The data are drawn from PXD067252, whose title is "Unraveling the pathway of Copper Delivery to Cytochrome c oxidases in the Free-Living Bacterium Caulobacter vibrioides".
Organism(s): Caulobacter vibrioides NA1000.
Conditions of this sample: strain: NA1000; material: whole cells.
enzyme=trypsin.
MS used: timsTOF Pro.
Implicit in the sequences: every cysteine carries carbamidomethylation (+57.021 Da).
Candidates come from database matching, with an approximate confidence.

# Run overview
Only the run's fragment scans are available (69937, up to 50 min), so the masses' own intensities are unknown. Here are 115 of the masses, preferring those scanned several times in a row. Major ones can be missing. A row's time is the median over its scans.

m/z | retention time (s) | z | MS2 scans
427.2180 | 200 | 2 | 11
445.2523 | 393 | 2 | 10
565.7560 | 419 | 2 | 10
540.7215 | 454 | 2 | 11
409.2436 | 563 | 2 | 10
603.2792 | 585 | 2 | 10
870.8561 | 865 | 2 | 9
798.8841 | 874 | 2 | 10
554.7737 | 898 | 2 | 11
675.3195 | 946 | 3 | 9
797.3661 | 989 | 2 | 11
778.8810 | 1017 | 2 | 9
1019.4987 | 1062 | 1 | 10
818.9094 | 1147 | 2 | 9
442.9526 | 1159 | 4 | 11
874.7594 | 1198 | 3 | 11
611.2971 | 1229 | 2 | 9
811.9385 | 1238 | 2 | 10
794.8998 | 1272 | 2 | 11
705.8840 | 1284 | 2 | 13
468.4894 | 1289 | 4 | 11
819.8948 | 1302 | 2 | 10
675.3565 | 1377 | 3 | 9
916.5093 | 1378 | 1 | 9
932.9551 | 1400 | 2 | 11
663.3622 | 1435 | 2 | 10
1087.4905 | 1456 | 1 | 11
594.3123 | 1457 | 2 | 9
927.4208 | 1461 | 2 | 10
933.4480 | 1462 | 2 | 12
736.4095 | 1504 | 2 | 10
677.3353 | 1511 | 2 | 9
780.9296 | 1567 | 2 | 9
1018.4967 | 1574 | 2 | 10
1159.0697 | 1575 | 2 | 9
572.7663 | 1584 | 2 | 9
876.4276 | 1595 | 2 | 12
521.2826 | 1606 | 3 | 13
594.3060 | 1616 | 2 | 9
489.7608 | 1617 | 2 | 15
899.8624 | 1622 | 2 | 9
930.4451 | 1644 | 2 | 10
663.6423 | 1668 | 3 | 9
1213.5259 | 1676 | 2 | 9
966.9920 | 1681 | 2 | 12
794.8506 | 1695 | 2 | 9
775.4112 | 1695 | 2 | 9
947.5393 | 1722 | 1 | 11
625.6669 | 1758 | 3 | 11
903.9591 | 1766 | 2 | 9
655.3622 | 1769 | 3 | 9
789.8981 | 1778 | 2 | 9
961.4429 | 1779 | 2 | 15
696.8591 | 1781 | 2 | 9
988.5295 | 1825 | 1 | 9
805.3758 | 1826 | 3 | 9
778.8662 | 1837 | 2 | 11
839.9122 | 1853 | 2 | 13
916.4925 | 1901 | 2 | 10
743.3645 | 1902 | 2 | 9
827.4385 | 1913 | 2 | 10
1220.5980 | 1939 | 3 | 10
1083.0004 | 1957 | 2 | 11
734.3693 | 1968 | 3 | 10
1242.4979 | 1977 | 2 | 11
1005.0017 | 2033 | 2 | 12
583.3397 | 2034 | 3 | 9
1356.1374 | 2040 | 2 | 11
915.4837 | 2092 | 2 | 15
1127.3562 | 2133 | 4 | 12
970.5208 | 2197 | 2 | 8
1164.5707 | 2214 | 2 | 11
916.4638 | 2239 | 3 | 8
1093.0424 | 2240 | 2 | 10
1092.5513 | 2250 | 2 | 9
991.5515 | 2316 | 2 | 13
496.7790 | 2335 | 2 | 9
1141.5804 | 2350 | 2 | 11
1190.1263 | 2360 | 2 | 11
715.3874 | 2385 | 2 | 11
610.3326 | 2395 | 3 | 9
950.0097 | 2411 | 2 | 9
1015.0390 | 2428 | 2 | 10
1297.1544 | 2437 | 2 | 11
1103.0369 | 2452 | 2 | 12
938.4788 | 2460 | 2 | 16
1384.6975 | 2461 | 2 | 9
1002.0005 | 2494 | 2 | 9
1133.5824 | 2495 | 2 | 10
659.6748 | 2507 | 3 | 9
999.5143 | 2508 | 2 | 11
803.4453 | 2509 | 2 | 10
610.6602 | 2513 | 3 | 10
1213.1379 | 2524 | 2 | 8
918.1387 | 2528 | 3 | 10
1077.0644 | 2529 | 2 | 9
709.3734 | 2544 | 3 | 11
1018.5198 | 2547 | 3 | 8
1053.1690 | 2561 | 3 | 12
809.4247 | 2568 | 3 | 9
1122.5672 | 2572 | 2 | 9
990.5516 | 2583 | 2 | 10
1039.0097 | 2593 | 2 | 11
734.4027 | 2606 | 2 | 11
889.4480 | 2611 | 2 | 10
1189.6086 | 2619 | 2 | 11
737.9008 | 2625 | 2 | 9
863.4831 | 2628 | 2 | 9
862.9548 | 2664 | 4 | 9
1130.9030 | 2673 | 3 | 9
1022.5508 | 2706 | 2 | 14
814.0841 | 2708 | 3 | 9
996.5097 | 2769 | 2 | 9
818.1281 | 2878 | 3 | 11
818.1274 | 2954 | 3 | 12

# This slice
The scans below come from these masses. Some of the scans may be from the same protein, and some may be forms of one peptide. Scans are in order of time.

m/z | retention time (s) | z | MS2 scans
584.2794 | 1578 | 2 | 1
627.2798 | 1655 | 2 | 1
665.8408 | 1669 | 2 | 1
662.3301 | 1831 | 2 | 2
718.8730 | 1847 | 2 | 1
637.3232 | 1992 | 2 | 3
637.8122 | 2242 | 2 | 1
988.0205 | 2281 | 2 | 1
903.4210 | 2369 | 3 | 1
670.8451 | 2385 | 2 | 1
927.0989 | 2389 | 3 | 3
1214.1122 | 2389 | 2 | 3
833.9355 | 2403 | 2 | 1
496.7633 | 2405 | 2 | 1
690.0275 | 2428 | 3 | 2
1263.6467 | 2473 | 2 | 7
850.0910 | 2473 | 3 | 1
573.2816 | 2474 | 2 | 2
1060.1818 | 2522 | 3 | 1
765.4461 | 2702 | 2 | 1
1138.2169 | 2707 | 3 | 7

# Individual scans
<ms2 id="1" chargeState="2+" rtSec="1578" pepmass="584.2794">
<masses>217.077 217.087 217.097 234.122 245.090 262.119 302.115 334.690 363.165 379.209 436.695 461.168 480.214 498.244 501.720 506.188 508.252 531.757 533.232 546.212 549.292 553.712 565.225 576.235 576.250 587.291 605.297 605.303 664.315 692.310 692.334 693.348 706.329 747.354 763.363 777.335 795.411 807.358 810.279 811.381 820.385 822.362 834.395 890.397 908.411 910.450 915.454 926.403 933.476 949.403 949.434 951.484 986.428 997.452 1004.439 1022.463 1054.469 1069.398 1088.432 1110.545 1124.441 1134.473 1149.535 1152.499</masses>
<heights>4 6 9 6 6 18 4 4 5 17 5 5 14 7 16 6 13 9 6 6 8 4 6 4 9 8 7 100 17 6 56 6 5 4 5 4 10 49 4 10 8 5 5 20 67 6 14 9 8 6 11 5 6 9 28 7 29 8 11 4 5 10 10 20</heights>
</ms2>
Putative IDs:
- IGADFDKSVES (99%)
Source protein: Elongation factor G (fusA, B8H414)
Labelled peaks:
531.76 → b10^2
549.29 → y5
664.32 → y6
747.35 → b7
811.38 → y7
834.40 → b8
908.41 → y8-H2O
915.45 → b9-H2O
926.40 → y8
933.48 → b9
997.45 → y9
1054.47 → y10

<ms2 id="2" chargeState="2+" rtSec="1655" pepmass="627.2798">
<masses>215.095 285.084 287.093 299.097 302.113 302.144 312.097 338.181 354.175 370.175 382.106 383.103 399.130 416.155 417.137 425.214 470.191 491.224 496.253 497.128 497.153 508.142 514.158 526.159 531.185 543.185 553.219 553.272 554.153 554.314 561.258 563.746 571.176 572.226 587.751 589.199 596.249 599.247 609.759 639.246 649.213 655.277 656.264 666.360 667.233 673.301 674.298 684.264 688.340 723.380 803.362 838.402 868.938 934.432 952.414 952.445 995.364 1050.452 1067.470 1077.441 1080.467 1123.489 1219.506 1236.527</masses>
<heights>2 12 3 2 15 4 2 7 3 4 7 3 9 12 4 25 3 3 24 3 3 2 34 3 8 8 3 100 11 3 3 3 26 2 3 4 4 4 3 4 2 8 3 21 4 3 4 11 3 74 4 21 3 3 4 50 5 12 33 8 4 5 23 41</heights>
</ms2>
Putative IDs:
- WDNDGLGASYR (99%)
Source protein: Elongation factor G (fusA, B8H414)
Labelled peaks:
302.11 → b2
338.18 → y2
399.13 → b3-NH3
416.16 → b3
425.21 → y3
496.25 → y4
514.16 → b4-NH3
531.19 → b4
553.27 → y5
571.18 → b5-NH3
666.36 → y6
684.26 → b6-NH3
723.38 → y7
838.40 → y8
934.43 → y9-H2O
952.45 → y9
1050.45 → y10-NH3
1067.47 → y10

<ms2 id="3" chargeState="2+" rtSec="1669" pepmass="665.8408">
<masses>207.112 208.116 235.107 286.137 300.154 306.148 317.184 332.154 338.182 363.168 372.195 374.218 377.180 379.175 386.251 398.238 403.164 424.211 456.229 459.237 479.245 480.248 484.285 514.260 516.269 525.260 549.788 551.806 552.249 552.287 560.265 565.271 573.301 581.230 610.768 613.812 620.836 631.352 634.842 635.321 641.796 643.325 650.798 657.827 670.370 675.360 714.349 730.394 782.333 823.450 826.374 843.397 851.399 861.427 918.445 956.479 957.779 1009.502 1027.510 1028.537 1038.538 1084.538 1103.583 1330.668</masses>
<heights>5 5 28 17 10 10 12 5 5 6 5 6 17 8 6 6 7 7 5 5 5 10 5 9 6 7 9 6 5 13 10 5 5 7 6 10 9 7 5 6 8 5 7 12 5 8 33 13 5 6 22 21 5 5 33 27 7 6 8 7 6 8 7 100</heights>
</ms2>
Putative IDs:
- DLGVESHLVM[+15.9949]SK (90%)
Source protein: Flavin prenyltransferase UbiX (ubiX, A0A0H3CD02)
Labelled peaks:
286.14 → b3
317.18 → y3-CH4SO
363.17 → y3-H2O
480.25 → y4
514.26 → b5
730.39 → y6
1027.51 → y9-H2O
1084.54 → y10-H2O
1330.67 → precursor

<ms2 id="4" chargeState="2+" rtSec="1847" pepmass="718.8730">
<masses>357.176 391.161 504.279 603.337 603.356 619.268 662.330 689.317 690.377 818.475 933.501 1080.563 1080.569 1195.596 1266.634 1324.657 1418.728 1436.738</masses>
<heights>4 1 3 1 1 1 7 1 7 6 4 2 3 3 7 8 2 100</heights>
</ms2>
Relative to scan 1, this peptide measures about 269.19 Da heavier. Shifted by that mass: that scan's y5 to 818.48 (y7 here), y6 to 933.50 (y8 here), y7 to 1080.57 (y9 here), y8 to 1195.60 (y10 here), y9 to 1266.63 (y11 here).
Putative IDs:
- IGADFDKSVESIR (99%)
Source protein: Elongation factor G (fusA, B8H414)
Labelled peaks:
357.18 → b4
391.16 → int GADF
504.28 → y4
619.27 → b6
662.33 → y12^2
690.38 → y6
818.48 → y7
933.50 → y8
1080.57 → y9
1195.60 → y10
1266.63 → y11
1436.74 → precursor

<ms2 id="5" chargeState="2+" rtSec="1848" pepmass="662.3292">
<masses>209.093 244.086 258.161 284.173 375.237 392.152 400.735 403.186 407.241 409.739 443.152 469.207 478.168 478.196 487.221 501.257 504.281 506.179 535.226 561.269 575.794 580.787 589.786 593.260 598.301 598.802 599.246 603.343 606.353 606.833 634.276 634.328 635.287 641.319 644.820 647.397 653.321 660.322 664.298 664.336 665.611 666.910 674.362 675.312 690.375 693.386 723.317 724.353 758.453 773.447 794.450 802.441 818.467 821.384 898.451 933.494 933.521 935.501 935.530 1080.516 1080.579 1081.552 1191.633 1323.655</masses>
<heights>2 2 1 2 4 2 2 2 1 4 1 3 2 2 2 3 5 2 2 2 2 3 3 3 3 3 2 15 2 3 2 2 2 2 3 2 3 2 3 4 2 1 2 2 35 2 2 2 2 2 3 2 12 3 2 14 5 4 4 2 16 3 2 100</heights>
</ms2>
Relative to scan 4, this peptide measures about 113.09 Da lighter. The peaks in common include scan 4's y4, y6, y7, y8 and y9. Moved by the same mass: scan 4's b6 to 506.18 (b5 here).
Putative IDs:
- GADFDKSVESIR (99%)
Source protein: Elongation factor G (fusA, B8H414)
Labelled peaks:
375.24 → y3
400.74 → y7-H2O^2
409.74 → y7^2
504.28 → y4
506.18 → b5
589.79 → y10-NH3^2
598.30 → y10^2
598.80 → y10^2 M+1
603.34 → y5
634.28 → b6
653.32 → precursor-H2O^2
690.38 → y6
818.47 → y7
933.49 → y8
1080.58 → y9
1323.66 → precursor

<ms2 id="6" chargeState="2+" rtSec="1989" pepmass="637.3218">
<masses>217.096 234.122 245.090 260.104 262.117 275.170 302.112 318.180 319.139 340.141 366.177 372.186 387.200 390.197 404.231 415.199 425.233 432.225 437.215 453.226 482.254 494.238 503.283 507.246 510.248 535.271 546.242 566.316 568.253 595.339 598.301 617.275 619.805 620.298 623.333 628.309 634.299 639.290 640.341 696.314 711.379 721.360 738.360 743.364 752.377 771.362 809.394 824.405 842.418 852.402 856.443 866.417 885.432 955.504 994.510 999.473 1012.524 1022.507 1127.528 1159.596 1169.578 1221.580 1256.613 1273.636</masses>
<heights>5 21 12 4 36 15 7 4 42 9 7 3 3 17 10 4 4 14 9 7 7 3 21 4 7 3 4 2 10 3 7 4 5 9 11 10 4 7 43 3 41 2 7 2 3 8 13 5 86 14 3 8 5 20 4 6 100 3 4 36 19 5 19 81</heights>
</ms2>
Putative IDs:
- NFGIMAHIDAGK (99%)
Source protein: Elongation factor G (fusA, B8H414)
Labelled peaks:
234.12 → a2
245.09 → b2-NH3
262.12 → b2
275.17 → y3
302.11 → b3-NH3
318.18 → int FGI
319.14 → b3
340.14 → int MAH
366.18 → int HID
372.19 → y4-H2O
390.20 → y4
404.23 → a4
415.20 → b4-NH3
432.23 → b4
437.22 → int AHID
453.23 → int IMAH
503.28 → y5
546.24 → b5-NH3
617.28 → b6-NH3
628.31 → precursor-H2O^2
634.30 → b6
640.34 → y6
711.38 → y7
743.36 → a7
771.36 → b7
824.41 → y8-H2O
842.42 → y8
955.50 → y9
994.51 → y10-H2O
999.47 → b9
1012.52 → y10
1127.53 → b11
1159.60 → y11
1273.64 → precursor

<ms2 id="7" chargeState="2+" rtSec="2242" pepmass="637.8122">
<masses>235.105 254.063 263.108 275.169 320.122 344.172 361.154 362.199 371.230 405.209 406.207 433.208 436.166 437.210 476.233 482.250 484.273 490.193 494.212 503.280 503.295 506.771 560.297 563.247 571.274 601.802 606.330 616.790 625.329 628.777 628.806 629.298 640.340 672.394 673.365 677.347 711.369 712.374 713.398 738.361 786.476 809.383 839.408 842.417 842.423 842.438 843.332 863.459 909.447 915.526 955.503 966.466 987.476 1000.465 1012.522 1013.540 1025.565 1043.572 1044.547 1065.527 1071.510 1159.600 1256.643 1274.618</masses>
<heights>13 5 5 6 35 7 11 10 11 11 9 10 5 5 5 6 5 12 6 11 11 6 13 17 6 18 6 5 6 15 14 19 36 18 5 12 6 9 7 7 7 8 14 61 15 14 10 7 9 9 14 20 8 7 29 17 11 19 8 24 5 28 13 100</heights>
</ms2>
Against scan 6, this peptide measures about 0.98 Da heavier. The peaks in common include scan 6's y3, y5, y6, y7, y8, y9, y10 and y11. Moved by the same mass: that scan's b3 to 320.12, b4 to 433.21, b9 to 1000.47.
Putative IDs:
- N[+0.9840]FGIMAHIDAGK (98%)
Source protein: Elongation factor G (fusA, B8H414)
Labelled peaks:
235.11 → a2
263.11 → b2
275.17 → y3
320.12 → b3
433.21 → b4
503.28 → y5
506.77 → y10^2
628.81 → precursor-H2O^2
629.30 → precursor-NH3^2
640.34 → y6
711.37 → y7
842.42 → y8
955.50 → y9
1000.47 → b9
1012.52 → y10
1071.51 → b10
1159.60 → y11
1274.62 → precursor

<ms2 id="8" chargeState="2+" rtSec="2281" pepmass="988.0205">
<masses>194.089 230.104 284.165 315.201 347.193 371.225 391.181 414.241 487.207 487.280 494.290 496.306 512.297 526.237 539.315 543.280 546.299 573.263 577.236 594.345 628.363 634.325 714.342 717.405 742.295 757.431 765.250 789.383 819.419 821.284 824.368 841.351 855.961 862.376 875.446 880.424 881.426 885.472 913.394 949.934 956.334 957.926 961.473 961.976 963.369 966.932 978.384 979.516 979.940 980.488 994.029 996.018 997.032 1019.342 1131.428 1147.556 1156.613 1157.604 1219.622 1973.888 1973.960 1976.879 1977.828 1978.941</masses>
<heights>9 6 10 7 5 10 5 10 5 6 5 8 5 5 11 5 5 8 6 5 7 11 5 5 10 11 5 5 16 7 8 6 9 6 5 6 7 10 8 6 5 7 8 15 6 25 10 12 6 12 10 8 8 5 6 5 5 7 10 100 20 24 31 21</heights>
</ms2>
Putative IDs:
- SAALTLAQETGLSVSDVNAK (60%)
Source protein: Flavin prenyltransferase UbiX (ubiX, A0A0H3CD02), if the peptide is right
Labelled peaks:
414.24 → y4-NH3
539.32 → b6-H2O
628.36 → b7
819.42 → y8
885.47 → b9
979.52 → precursor-NH3^2
1156.61 → b12
1219.62 → y12

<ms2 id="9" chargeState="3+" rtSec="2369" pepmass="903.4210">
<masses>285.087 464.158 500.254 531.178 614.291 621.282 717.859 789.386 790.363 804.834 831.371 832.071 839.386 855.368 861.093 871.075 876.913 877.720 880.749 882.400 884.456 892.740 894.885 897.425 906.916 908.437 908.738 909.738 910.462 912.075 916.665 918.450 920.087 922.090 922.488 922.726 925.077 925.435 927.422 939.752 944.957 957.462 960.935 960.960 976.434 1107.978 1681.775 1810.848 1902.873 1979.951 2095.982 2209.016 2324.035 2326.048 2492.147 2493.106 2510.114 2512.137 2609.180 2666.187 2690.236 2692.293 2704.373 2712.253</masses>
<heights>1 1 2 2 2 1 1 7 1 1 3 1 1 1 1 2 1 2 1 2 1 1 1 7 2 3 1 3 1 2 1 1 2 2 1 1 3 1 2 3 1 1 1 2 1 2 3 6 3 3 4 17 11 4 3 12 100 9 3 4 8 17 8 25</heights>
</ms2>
Putative IDs:
- VVWDNDGLGASYRDEEIPADLMDK (90%)
Source protein: Elongation factor G (fusA, B8H414)
Labelled peaks:
500.25 → b4
614.29 → b5
621.28 → y5
789.39 → y7
839.39 → b15^2
876.91 → y15^2
882.40 → b8-NH3
884.46 → y8-H2O
894.89 → b16-H2O^2
897.43 → precursor-H2O^3
1681.78 → y14
1902.87 → b17-NH3
1979.95 → y18
2209.02 → y20
2324.04 → y21
2492.15 → y22-H2O
2493.11 → y22-NH3
2510.11 → y22
2609.18 → y23

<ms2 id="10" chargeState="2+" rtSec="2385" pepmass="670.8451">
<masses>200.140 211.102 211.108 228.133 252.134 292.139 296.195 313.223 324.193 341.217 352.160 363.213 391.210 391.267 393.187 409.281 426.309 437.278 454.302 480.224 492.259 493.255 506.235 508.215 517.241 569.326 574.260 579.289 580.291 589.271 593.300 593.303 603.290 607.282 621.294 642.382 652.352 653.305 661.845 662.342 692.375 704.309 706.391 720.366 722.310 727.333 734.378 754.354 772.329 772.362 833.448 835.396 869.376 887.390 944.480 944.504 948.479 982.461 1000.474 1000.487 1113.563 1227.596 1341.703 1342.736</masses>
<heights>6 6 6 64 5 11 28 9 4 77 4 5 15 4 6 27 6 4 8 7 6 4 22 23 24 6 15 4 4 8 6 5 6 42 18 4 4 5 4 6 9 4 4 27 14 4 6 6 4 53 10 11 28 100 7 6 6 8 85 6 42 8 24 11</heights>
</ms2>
Putative IDs:
- LNIIDTPGHVDF (99%)
Source protein: Elongation factor G (fusA, B8H414)
Labelled peaks:
200.14 → a2
211.11 → b2-NH3
228.13 → b2
292.14 → int PGH
313.22 → a3
324.19 → b3-NH3
341.22 → b3
352.16 → int HVD
391.21 → int PGHV
393.19 → int TPGH
426.31 → a4
437.28 → b4-NH3
454.30 → b4
506.24 → int PGHVD
517.24 → y4
569.33 → b5
574.26 → y5
653.31 → y6-H2O
661.85 → precursor-H2O^2
662.34 → precursor-H2O^2 M+1
754.35 → y7-H2O
772.36 → y7
869.38 → y8-H2O
887.39 → y8
944.48 → b9-NH3
982.46 → y9-H2O
1000.47 → y9
1113.56 → y10
1227.60 → y11

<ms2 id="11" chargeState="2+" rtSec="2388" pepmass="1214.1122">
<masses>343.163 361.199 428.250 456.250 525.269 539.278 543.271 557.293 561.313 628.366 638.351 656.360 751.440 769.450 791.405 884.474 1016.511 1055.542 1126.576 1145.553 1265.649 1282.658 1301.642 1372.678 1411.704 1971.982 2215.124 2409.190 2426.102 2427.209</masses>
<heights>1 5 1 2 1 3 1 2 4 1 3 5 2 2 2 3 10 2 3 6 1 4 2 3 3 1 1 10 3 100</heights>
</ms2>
Putative IDs:
- LDGAVTVLDGNAGVEPQTETVWR (99%)
Source protein: Elongation factor G (fusA, B8H414)
Labelled peaks:
343.16 → int DGAV
361.20 → y2
428.25 → a5
456.25 → b5
539.28 → b6-H2O
557.29 → b6
561.31 → y4
628.37 → a7
638.35 → b7-H2O
656.36 → b7
751.44 → b8-H2O
769.45 → b8
791.41 → y6
884.47 → b9
1016.51 → y8
1055.54 → b11
1126.58 → b12
1145.55 → y9
1265.65 → b14-NH3
1282.66 → b14
1301.64 → y11
1372.68 → y12
1411.70 → b15
1971.98 → y18
2427.21 → precursor

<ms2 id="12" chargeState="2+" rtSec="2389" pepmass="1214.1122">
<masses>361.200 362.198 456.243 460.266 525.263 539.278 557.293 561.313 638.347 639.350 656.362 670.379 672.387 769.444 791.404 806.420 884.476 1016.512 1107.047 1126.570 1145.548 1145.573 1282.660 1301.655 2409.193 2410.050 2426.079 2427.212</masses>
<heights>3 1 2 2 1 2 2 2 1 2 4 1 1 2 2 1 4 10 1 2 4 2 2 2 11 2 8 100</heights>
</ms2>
The same precursor as scan 11 and at about the same time. Shared peaks include scan 11's b12, b14, y2, y4, y6, y8, y9 and y11.
Putative IDs:
- LDGAVTVLDGNAGVEPQTETVWR (99%)
Source protein: Elongation factor G (fusA, B8H414)
Labelled peaks:
361.20 → y2
456.24 → b5
460.27 → y3
539.28 → b6-H2O
557.29 → b6
561.31 → y4
638.35 → b7-H2O
656.36 → b7
769.44 → b8
791.40 → y6
884.48 → b9
1016.51 → y8
1126.57 → b12
1145.55 → y9
1282.66 → b14
1301.66 → y11
2427.21 → precursor

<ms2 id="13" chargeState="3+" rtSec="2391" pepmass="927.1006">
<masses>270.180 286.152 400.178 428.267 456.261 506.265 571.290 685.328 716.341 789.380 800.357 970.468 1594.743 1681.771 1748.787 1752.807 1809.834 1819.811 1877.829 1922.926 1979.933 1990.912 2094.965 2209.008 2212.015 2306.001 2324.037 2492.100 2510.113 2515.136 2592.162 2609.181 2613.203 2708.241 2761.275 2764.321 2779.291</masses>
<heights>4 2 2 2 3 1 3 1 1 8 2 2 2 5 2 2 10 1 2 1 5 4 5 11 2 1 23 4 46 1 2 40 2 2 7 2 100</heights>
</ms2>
Compared with scan 9, this peptide measures about 71.04 Da heavier. The peaks in common include that scan's y7, y14, y18, y20, y21, y22 and y23. Shifted by that mass: that scan's b4 to 571.29 (b5 here), b5 to 685.33 (b6 here).
Putative IDs:
- AVVWDNDGLGASYRDEEIPADLMDK (99%)
Source protein: Elongation factor G (fusA, B8H414)
Labelled peaks:
270.18 → b3
428.27 → a4
456.26 → b4
506.27 → y4
571.29 → b5
685.33 → b6
716.34 → y12^2
789.38 → y7
800.36 → b7
970.47 → b9
1594.74 → y13
1681.77 → y14
1748.79 → b16
1752.81 → y15
1809.83 → y16
1877.83 → b17
1922.93 → y17
1979.93 → y18
1990.91 → b18
2094.97 → y19
2209.01 → y20
2324.04 → y21
2492.10 → y22-H2O
2510.11 → y22
2592.16 → y23-NH3
2609.18 → y23
2708.24 → y24
2779.29 → precursor

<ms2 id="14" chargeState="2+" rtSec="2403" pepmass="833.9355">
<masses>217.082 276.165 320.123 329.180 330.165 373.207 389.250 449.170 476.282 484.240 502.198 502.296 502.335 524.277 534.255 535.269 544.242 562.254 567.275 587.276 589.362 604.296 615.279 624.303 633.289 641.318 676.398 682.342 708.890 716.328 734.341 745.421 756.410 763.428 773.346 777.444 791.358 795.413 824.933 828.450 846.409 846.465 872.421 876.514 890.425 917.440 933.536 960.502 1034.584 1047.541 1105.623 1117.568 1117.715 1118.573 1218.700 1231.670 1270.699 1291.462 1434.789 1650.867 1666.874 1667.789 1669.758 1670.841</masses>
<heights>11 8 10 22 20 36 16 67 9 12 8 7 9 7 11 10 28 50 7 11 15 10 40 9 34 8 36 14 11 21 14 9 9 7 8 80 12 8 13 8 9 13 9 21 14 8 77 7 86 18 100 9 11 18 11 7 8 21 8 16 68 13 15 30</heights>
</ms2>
Putative IDs:
- TMSEIATGVTSSLLTR (99%)
Source protein: Flavin prenyltransferase UbiX (ubiX, A0A0H3CD02)
Labelled peaks:
217.08 → int SE
276.17 → y2
320.12 → b3
329.18 → int ATGV
330.17 → int SEI
389.25 → y3
449.17 → b4
502.34 → y4
534.26 → a5
544.24 → b5-H2O
562.25 → b5
589.36 → y5
615.28 → b6-H2O
633.29 → b6
676.40 → y6
708.89 → y14-H2O^2
716.33 → b7-H2O
734.34 → b7
773.35 → b8-H2O
777.44 → y7
791.36 → b8
824.93 → precursor-H2O^2
872.42 → b9-H2O
876.51 → y8
890.43 → b9
933.54 → y9
1034.58 → y10
1105.62 → y11
1218.70 → y12
1434.79 → y14
1666.87 → precursor

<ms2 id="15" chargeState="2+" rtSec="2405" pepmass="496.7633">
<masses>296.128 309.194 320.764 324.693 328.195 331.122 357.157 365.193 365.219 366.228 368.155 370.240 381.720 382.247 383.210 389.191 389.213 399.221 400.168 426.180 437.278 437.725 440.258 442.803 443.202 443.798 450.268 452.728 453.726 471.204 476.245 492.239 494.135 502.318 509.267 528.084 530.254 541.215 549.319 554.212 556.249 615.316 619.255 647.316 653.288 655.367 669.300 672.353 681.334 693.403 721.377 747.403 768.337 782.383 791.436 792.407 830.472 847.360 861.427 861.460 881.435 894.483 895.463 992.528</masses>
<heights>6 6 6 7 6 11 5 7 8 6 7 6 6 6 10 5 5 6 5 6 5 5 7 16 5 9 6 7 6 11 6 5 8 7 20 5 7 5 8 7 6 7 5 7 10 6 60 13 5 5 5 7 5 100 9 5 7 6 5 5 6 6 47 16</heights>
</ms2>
Putative IDs:
- PILCGSAFK (99%)
Source protein: Elongation factor G (fusA, B8H414)
Labelled peaks:
365.22 → y3
492.24 → y5-NH3
509.27 → y5
669.30 → y6
681.33 → b7-H2O
782.38 → y7
895.46 → y8

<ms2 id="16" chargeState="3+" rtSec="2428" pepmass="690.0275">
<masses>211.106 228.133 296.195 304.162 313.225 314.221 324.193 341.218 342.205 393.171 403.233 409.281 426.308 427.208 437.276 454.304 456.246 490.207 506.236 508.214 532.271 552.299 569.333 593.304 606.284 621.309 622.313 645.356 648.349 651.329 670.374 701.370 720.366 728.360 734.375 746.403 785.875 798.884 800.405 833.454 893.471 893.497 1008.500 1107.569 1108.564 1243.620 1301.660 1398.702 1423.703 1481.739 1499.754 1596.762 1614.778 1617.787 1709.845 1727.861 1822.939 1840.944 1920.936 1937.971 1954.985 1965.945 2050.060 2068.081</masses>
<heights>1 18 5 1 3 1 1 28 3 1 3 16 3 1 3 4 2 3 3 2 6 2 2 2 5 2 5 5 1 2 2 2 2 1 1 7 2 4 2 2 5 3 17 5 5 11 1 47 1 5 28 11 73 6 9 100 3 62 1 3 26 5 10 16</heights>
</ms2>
Against scan 10, the neutral mass is about 727.39 Da heavier. Shared peaks include that scan's b2, b3, b4 and b5. Moved by the same mass: scan 10's y5 to 1301.66 (y11 here), y7 to 1499.75 (y13 here), y8 to 1614.78 (y14 here), y9 to 1727.86 (y15 here), y10 to 1840.94 (y16 here).
Putative IDs:
- LNIIDTPGHVDFTIEVER (99%)
Source protein: Elongation factor G (fusA, B8H414)
Labelled peaks:
211.11 → b2-NH3
228.13 → b2
304.16 → y2
313.23 → a3
324.19 → b3-NH3
341.22 → b3
342.21 → int IID
403.23 → y3
426.31 → a4
437.28 → b4-NH3
454.30 → b4
456.25 → int NIID
506.24 → int PGHVD
532.27 → y4
552.30 → b5-NH3
569.33 → b5
645.36 → y5
651.33 → y11^2
670.37 → b6
746.40 → y6
798.88 → y14-H2O^2
893.47 → y7
1008.50 → y8
1107.57 → y9
1108.56 → y9 M+1
1301.66 → y11
1398.70 → y12
1481.74 → y13-H2O
1499.75 → y13
1596.76 → y14-H2O
1614.78 → y14
1709.85 → y15-H2O
1727.86 → y15
1822.94 → y16-H2O
1840.94 → y16
1937.97 → y17-NH3
1954.99 → y17
2068.08 → precursor

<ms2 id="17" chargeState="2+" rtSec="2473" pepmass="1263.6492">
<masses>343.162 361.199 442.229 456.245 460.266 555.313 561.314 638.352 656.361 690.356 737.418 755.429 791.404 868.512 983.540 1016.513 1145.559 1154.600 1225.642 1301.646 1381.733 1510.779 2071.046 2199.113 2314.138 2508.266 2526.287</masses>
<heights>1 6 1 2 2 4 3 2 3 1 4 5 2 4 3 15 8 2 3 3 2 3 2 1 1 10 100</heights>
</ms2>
Compared with scan 11, the neutral mass is about 99.07 Da heavier. The peaks in common include scan 11's y2, y4, y6, y8, y9 and y11. Shifted by that mass: that scan's b5 to 555.31 (b6 here), b6 to 656.36 (b7 here), b7 to 755.43 (b8 here), b8 to 868.51 (b9 here), b9 to 983.54 (b10 here).
Putative IDs:
- VLDGAVTVLDGNAGVEPQTETVWR (99%)
Source protein: Elongation factor G (fusA, B8H414)
Labelled peaks:
343.16 → int DGAV
361.20 → y2
456.25 → b5
460.27 → y3
555.31 → b6
561.31 → y4
638.35 → b7-H2O
656.36 → b7
690.36 → y5
737.42 → b8-H2O
755.43 → b8
791.40 → y6
868.51 → b9
983.54 → b10
1016.51 → y8
1145.56 → y9
1154.60 → b12
1225.64 → b13
1301.65 → y11
1381.73 → b15
1510.78 → b16
2071.05 → y19
2199.11 → y21
2314.14 → y22
2526.29 → precursor

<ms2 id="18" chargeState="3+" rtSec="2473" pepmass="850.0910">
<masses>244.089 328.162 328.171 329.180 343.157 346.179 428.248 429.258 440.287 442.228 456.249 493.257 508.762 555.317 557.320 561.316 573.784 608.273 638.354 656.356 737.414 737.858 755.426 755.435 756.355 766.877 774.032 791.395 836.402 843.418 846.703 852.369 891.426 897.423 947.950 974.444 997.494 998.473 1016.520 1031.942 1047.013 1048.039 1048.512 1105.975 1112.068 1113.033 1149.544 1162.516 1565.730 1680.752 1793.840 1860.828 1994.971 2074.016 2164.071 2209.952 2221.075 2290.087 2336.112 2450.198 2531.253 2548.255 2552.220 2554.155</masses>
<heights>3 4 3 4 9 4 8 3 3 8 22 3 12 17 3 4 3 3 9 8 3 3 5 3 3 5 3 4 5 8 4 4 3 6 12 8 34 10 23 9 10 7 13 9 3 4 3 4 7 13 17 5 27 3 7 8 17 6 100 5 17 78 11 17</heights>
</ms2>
Compared with scan 17, this peptide measures about 21.97 Da heavier. The peaks in common include scan 17's b5, b6, b7, b8, y4, y6 and y8. Shifted by that mass: that scan's y21 to 2221.08, y22 to 2336.11.
Putative IDs:
- VLDGAVTVLDGNAGVEPQTETVWR and a sodium ion in place of a proton (+21.982 Da), position not fixed by the fragments (90%)
Source protein: Elongation factor G (fusA, B8H414)
Labelled peaks:
329.18 → int GAVT
428.25 → a5
456.25 → b5
508.76 → y8^2
555.32 → b6
561.32 → y4
638.35 → b7-H2O
656.36 → b7
737.41 → b8-H2O
755.43 → b8
791.40 → y6
897.42 → y16^2
997.49 → y18^2
1016.52 → y8
1047.01 → y19^2
1149.54 → y9-H2O
1565.73 → y14
1680.75 → y15
1793.84 → y16
2164.07 → y20
2221.08 → y21
2336.11 → y22
2548.26 → precursor

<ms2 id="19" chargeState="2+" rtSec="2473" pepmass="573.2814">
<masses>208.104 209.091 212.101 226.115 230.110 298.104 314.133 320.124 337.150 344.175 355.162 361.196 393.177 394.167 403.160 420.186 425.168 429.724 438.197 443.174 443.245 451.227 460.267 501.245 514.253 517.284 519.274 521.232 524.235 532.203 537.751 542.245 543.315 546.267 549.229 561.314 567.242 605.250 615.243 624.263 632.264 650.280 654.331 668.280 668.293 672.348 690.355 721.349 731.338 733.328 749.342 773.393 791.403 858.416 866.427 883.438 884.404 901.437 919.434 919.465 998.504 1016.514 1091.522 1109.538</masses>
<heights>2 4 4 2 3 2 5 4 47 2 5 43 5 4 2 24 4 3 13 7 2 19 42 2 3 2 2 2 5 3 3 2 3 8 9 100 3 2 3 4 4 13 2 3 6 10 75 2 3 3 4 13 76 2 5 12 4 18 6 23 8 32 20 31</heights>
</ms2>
Relative to scan 11, this peptide measures about 1281.66 Da lighter. The peaks in common include that scan's y2, y4, y6 and y8.
Putative IDs:
- EPQTETVWR (99%)
Source protein: Elongation factor G (fusA, B8H414)
Labelled peaks:
209.09 → b2-H2O
337.15 → b3-H2O
344.18 → y2-NH3
355.16 → b3
361.20 → y2
438.20 → b4-H2O
443.25 → y3-NH3
451.23 → y7-H2O^2
460.27 → y3
561.31 → y4
567.24 → b5-H2O
668.29 → b6-H2O
672.35 → y5-H2O
690.36 → y5
773.39 → y6-H2O
791.40 → y6
919.47 → y7
998.50 → y8-H2O
1016.51 → y8

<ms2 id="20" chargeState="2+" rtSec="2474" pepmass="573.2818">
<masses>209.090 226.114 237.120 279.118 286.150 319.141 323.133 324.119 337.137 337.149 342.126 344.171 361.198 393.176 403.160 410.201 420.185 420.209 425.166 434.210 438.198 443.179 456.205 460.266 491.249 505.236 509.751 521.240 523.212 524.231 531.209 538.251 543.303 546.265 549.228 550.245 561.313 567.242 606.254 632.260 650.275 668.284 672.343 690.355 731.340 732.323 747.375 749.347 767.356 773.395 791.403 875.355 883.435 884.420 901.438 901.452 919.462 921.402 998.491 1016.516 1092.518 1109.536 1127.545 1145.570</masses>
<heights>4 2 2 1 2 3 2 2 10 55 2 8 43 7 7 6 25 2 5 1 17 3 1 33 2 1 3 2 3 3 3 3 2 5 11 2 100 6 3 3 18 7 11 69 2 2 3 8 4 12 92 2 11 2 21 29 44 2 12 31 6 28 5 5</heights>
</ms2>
The same precursor as scan 19 and at about the same time. The peaks in common include that scan's y2, y3, y4, y5, y6, y7 and y8.
Putative IDs:
- EPQTETVWR (99%)
Source protein: Elongation factor G (fusA, B8H414)
Labelled peaks:
209.09 → b2-H2O
337.15 → b3-H2O
344.17 → y2-NH3
361.20 → y2
438.20 → b4-H2O
456.21 → b4
460.27 → y3
543.30 → y4-H2O
561.31 → y4
567.24 → b5-H2O
668.28 → b6-H2O
672.34 → y5-H2O
690.36 → y5
767.36 → b7-H2O
773.40 → y6-H2O
791.40 → y6
901.45 → y7-H2O
919.46 → y7
1016.52 → y8

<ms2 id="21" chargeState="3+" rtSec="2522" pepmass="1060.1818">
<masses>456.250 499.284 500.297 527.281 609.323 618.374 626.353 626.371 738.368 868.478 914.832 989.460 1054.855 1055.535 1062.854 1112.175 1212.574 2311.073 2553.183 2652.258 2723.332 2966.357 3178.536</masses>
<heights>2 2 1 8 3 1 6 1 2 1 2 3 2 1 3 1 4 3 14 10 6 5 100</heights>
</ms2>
Putative IDs:
- LVENAVELDDDAMEAYLGGEEPSIETIKK (90%)
Source protein: Elongation factor G (fusA, B8H414)
Labelled peaks:
456.25 → b4
499.28 → a5
527.28 → b5
609.32 → b6-NH3
618.37 → y5
626.35 → b6
738.37 → b7-NH3
868.48 → b8
989.46 → y27^3
1212.57 → y22^2
2311.07 → y21
2553.18 → y23
2652.26 → y24
2723.33 → y25
2966.36 → y27
3178.54 → precursor

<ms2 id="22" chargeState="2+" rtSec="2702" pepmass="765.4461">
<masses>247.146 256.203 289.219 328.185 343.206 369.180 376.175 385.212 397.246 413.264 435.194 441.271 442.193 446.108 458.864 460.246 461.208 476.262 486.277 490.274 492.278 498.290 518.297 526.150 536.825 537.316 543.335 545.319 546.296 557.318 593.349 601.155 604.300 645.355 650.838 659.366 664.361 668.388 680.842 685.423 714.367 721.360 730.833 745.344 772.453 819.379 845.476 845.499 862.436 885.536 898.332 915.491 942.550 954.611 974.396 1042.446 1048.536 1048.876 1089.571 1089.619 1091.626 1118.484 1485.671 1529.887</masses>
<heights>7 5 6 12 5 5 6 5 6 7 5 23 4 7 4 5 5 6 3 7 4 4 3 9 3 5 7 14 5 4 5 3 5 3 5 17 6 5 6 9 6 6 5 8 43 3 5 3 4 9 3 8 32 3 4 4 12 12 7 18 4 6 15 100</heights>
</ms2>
Putative IDs:
- VLDLFGLSWRPVK (99%)
Source protein: Flavin prenyltransferase UbiX (ubiX, A0A0H3CD02)
Labelled peaks:
328.19 → b3
441.27 → b4
545.32 → y9^2
593.35 → y10-NH3^2
645.36 → b6
659.37 → y11^2
668.39 → y5-NH3
685.42 → y5
772.45 → y6
845.48 → b8
885.54 → y7
942.55 → y8
1089.62 → y9
1529.89 → precursor

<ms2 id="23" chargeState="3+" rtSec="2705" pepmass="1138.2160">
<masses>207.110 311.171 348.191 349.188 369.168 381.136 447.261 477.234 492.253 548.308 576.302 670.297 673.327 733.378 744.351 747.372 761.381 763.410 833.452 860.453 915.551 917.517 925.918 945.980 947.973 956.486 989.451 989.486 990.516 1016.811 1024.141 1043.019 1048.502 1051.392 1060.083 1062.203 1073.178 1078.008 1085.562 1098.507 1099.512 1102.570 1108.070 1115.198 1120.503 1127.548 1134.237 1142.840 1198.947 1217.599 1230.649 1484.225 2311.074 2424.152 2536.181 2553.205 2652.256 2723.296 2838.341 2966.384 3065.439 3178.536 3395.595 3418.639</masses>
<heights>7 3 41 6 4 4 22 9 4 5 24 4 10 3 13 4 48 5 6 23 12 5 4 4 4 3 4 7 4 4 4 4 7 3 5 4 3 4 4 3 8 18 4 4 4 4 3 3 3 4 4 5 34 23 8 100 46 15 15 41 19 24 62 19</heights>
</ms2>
Against scan 21, the neutral mass is about 234.10 Da heavier. The peaks in common include that scan's y21, y23, y24, y25 and y27. Shifted by that mass: that scan's b5 to 761.38 (b7 here), b6 to 860.45 (b8 here), b8 to 1102.57 (b10 here).
Putative IDs:
- AYLVENAVELDDDAMEAYLGGEEPSIETIKK (90%)
Source protein: Elongation factor G (fusA, B8H414)
Labelled peaks:
207.11 → a2
348.19 → b3
447.26 → b4
477.23 → int EAYL
548.31 → a5
576.30 → b5
673.33 → b6-NH3
744.35 → b7-NH3
761.38 → b7
860.45 → b8
915.55 → y8
947.97 → y17^2
989.49 → b9
1085.56 → b10-NH3
1098.51 → y20^2
1102.57 → b10
1217.60 → b11
1230.65 → y11
2311.07 → y21
2424.15 → y22
2536.18 → y23-NH3
2553.21 → y23
2652.26 → y24
2723.30 → y25
2966.38 → y27
3065.44 → y28
3178.54 → y29

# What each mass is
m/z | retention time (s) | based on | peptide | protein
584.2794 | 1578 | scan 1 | IGADFDKSVES | fusA
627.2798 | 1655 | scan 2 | WDNDGLGASYR | fusA
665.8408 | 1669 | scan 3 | DLGVESHLVM[+15.9949]SK | ubiX
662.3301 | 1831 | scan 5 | GADFDKSVESIR | fusA
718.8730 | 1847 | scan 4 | IGADFDKSVESIR | fusA
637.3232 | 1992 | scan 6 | NFGIMAHIDAGK | fusA
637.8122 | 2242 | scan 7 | N[+0.9840]FGIMAHIDAGK | fusA
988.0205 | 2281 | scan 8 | SAALTLAQETGLSVSDVNAK (uncertain) | ubiX, if the peptide is right
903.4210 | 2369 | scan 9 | VVWDNDGLGASYRDEEIPADLMDK | fusA
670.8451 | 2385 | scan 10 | LNIIDTPGHVDF | fusA
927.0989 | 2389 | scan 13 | AVVWDNDGLGASYRDEEIPADLMDK | fusA
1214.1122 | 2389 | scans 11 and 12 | LDGAVTVLDGNAGVEPQTETVWR | fusA
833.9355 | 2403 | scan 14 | TMSEIATGVTSSLLTR | ubiX
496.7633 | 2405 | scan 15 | PILCGSAFK | fusA
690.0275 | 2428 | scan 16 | LNIIDTPGHVDFTIEVER | fusA
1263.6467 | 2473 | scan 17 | VLDGAVTVLDGNAGVEPQTETVWR | fusA
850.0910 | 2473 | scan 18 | VLDGAVTVLDGNAGVEPQTETVWR, carrying a sodium ion in place of a proton (+21.982 Da) at an undetermined site | fusA
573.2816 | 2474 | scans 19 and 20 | EPQTETVWR | fusA
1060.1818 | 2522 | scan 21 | LVENAVELDDDAMEAYLGGEEPSIETIKK | fusA
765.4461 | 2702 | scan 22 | VLDLFGLSWRPVK | ubiX
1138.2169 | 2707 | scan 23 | AYLVENAVELDDDAMEAYLGGEEPSIETIKK | fusA

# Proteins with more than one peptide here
- Scans 1, 2, 4, 5, 6, 7, 9, 10, 11, 12, 13, 15, 16, 17, 18, 19, 20, 21 and 23: 15 peptides of Elongation factor G (fusA, B8H414). These scans cover residues 12-23, 77-94, 98-121, 140-152, 183-207, 213-243 and 256-264 of its 692 residues.
- Scans 3, 14 and 22: 3 peptides of Flavin prenyltransferase UbiX (ubiX, A0A0H3CD02). These scans cover residues 35-46, 99-114 and 178-190 of its 205 residues. Scan 8 may belong here too.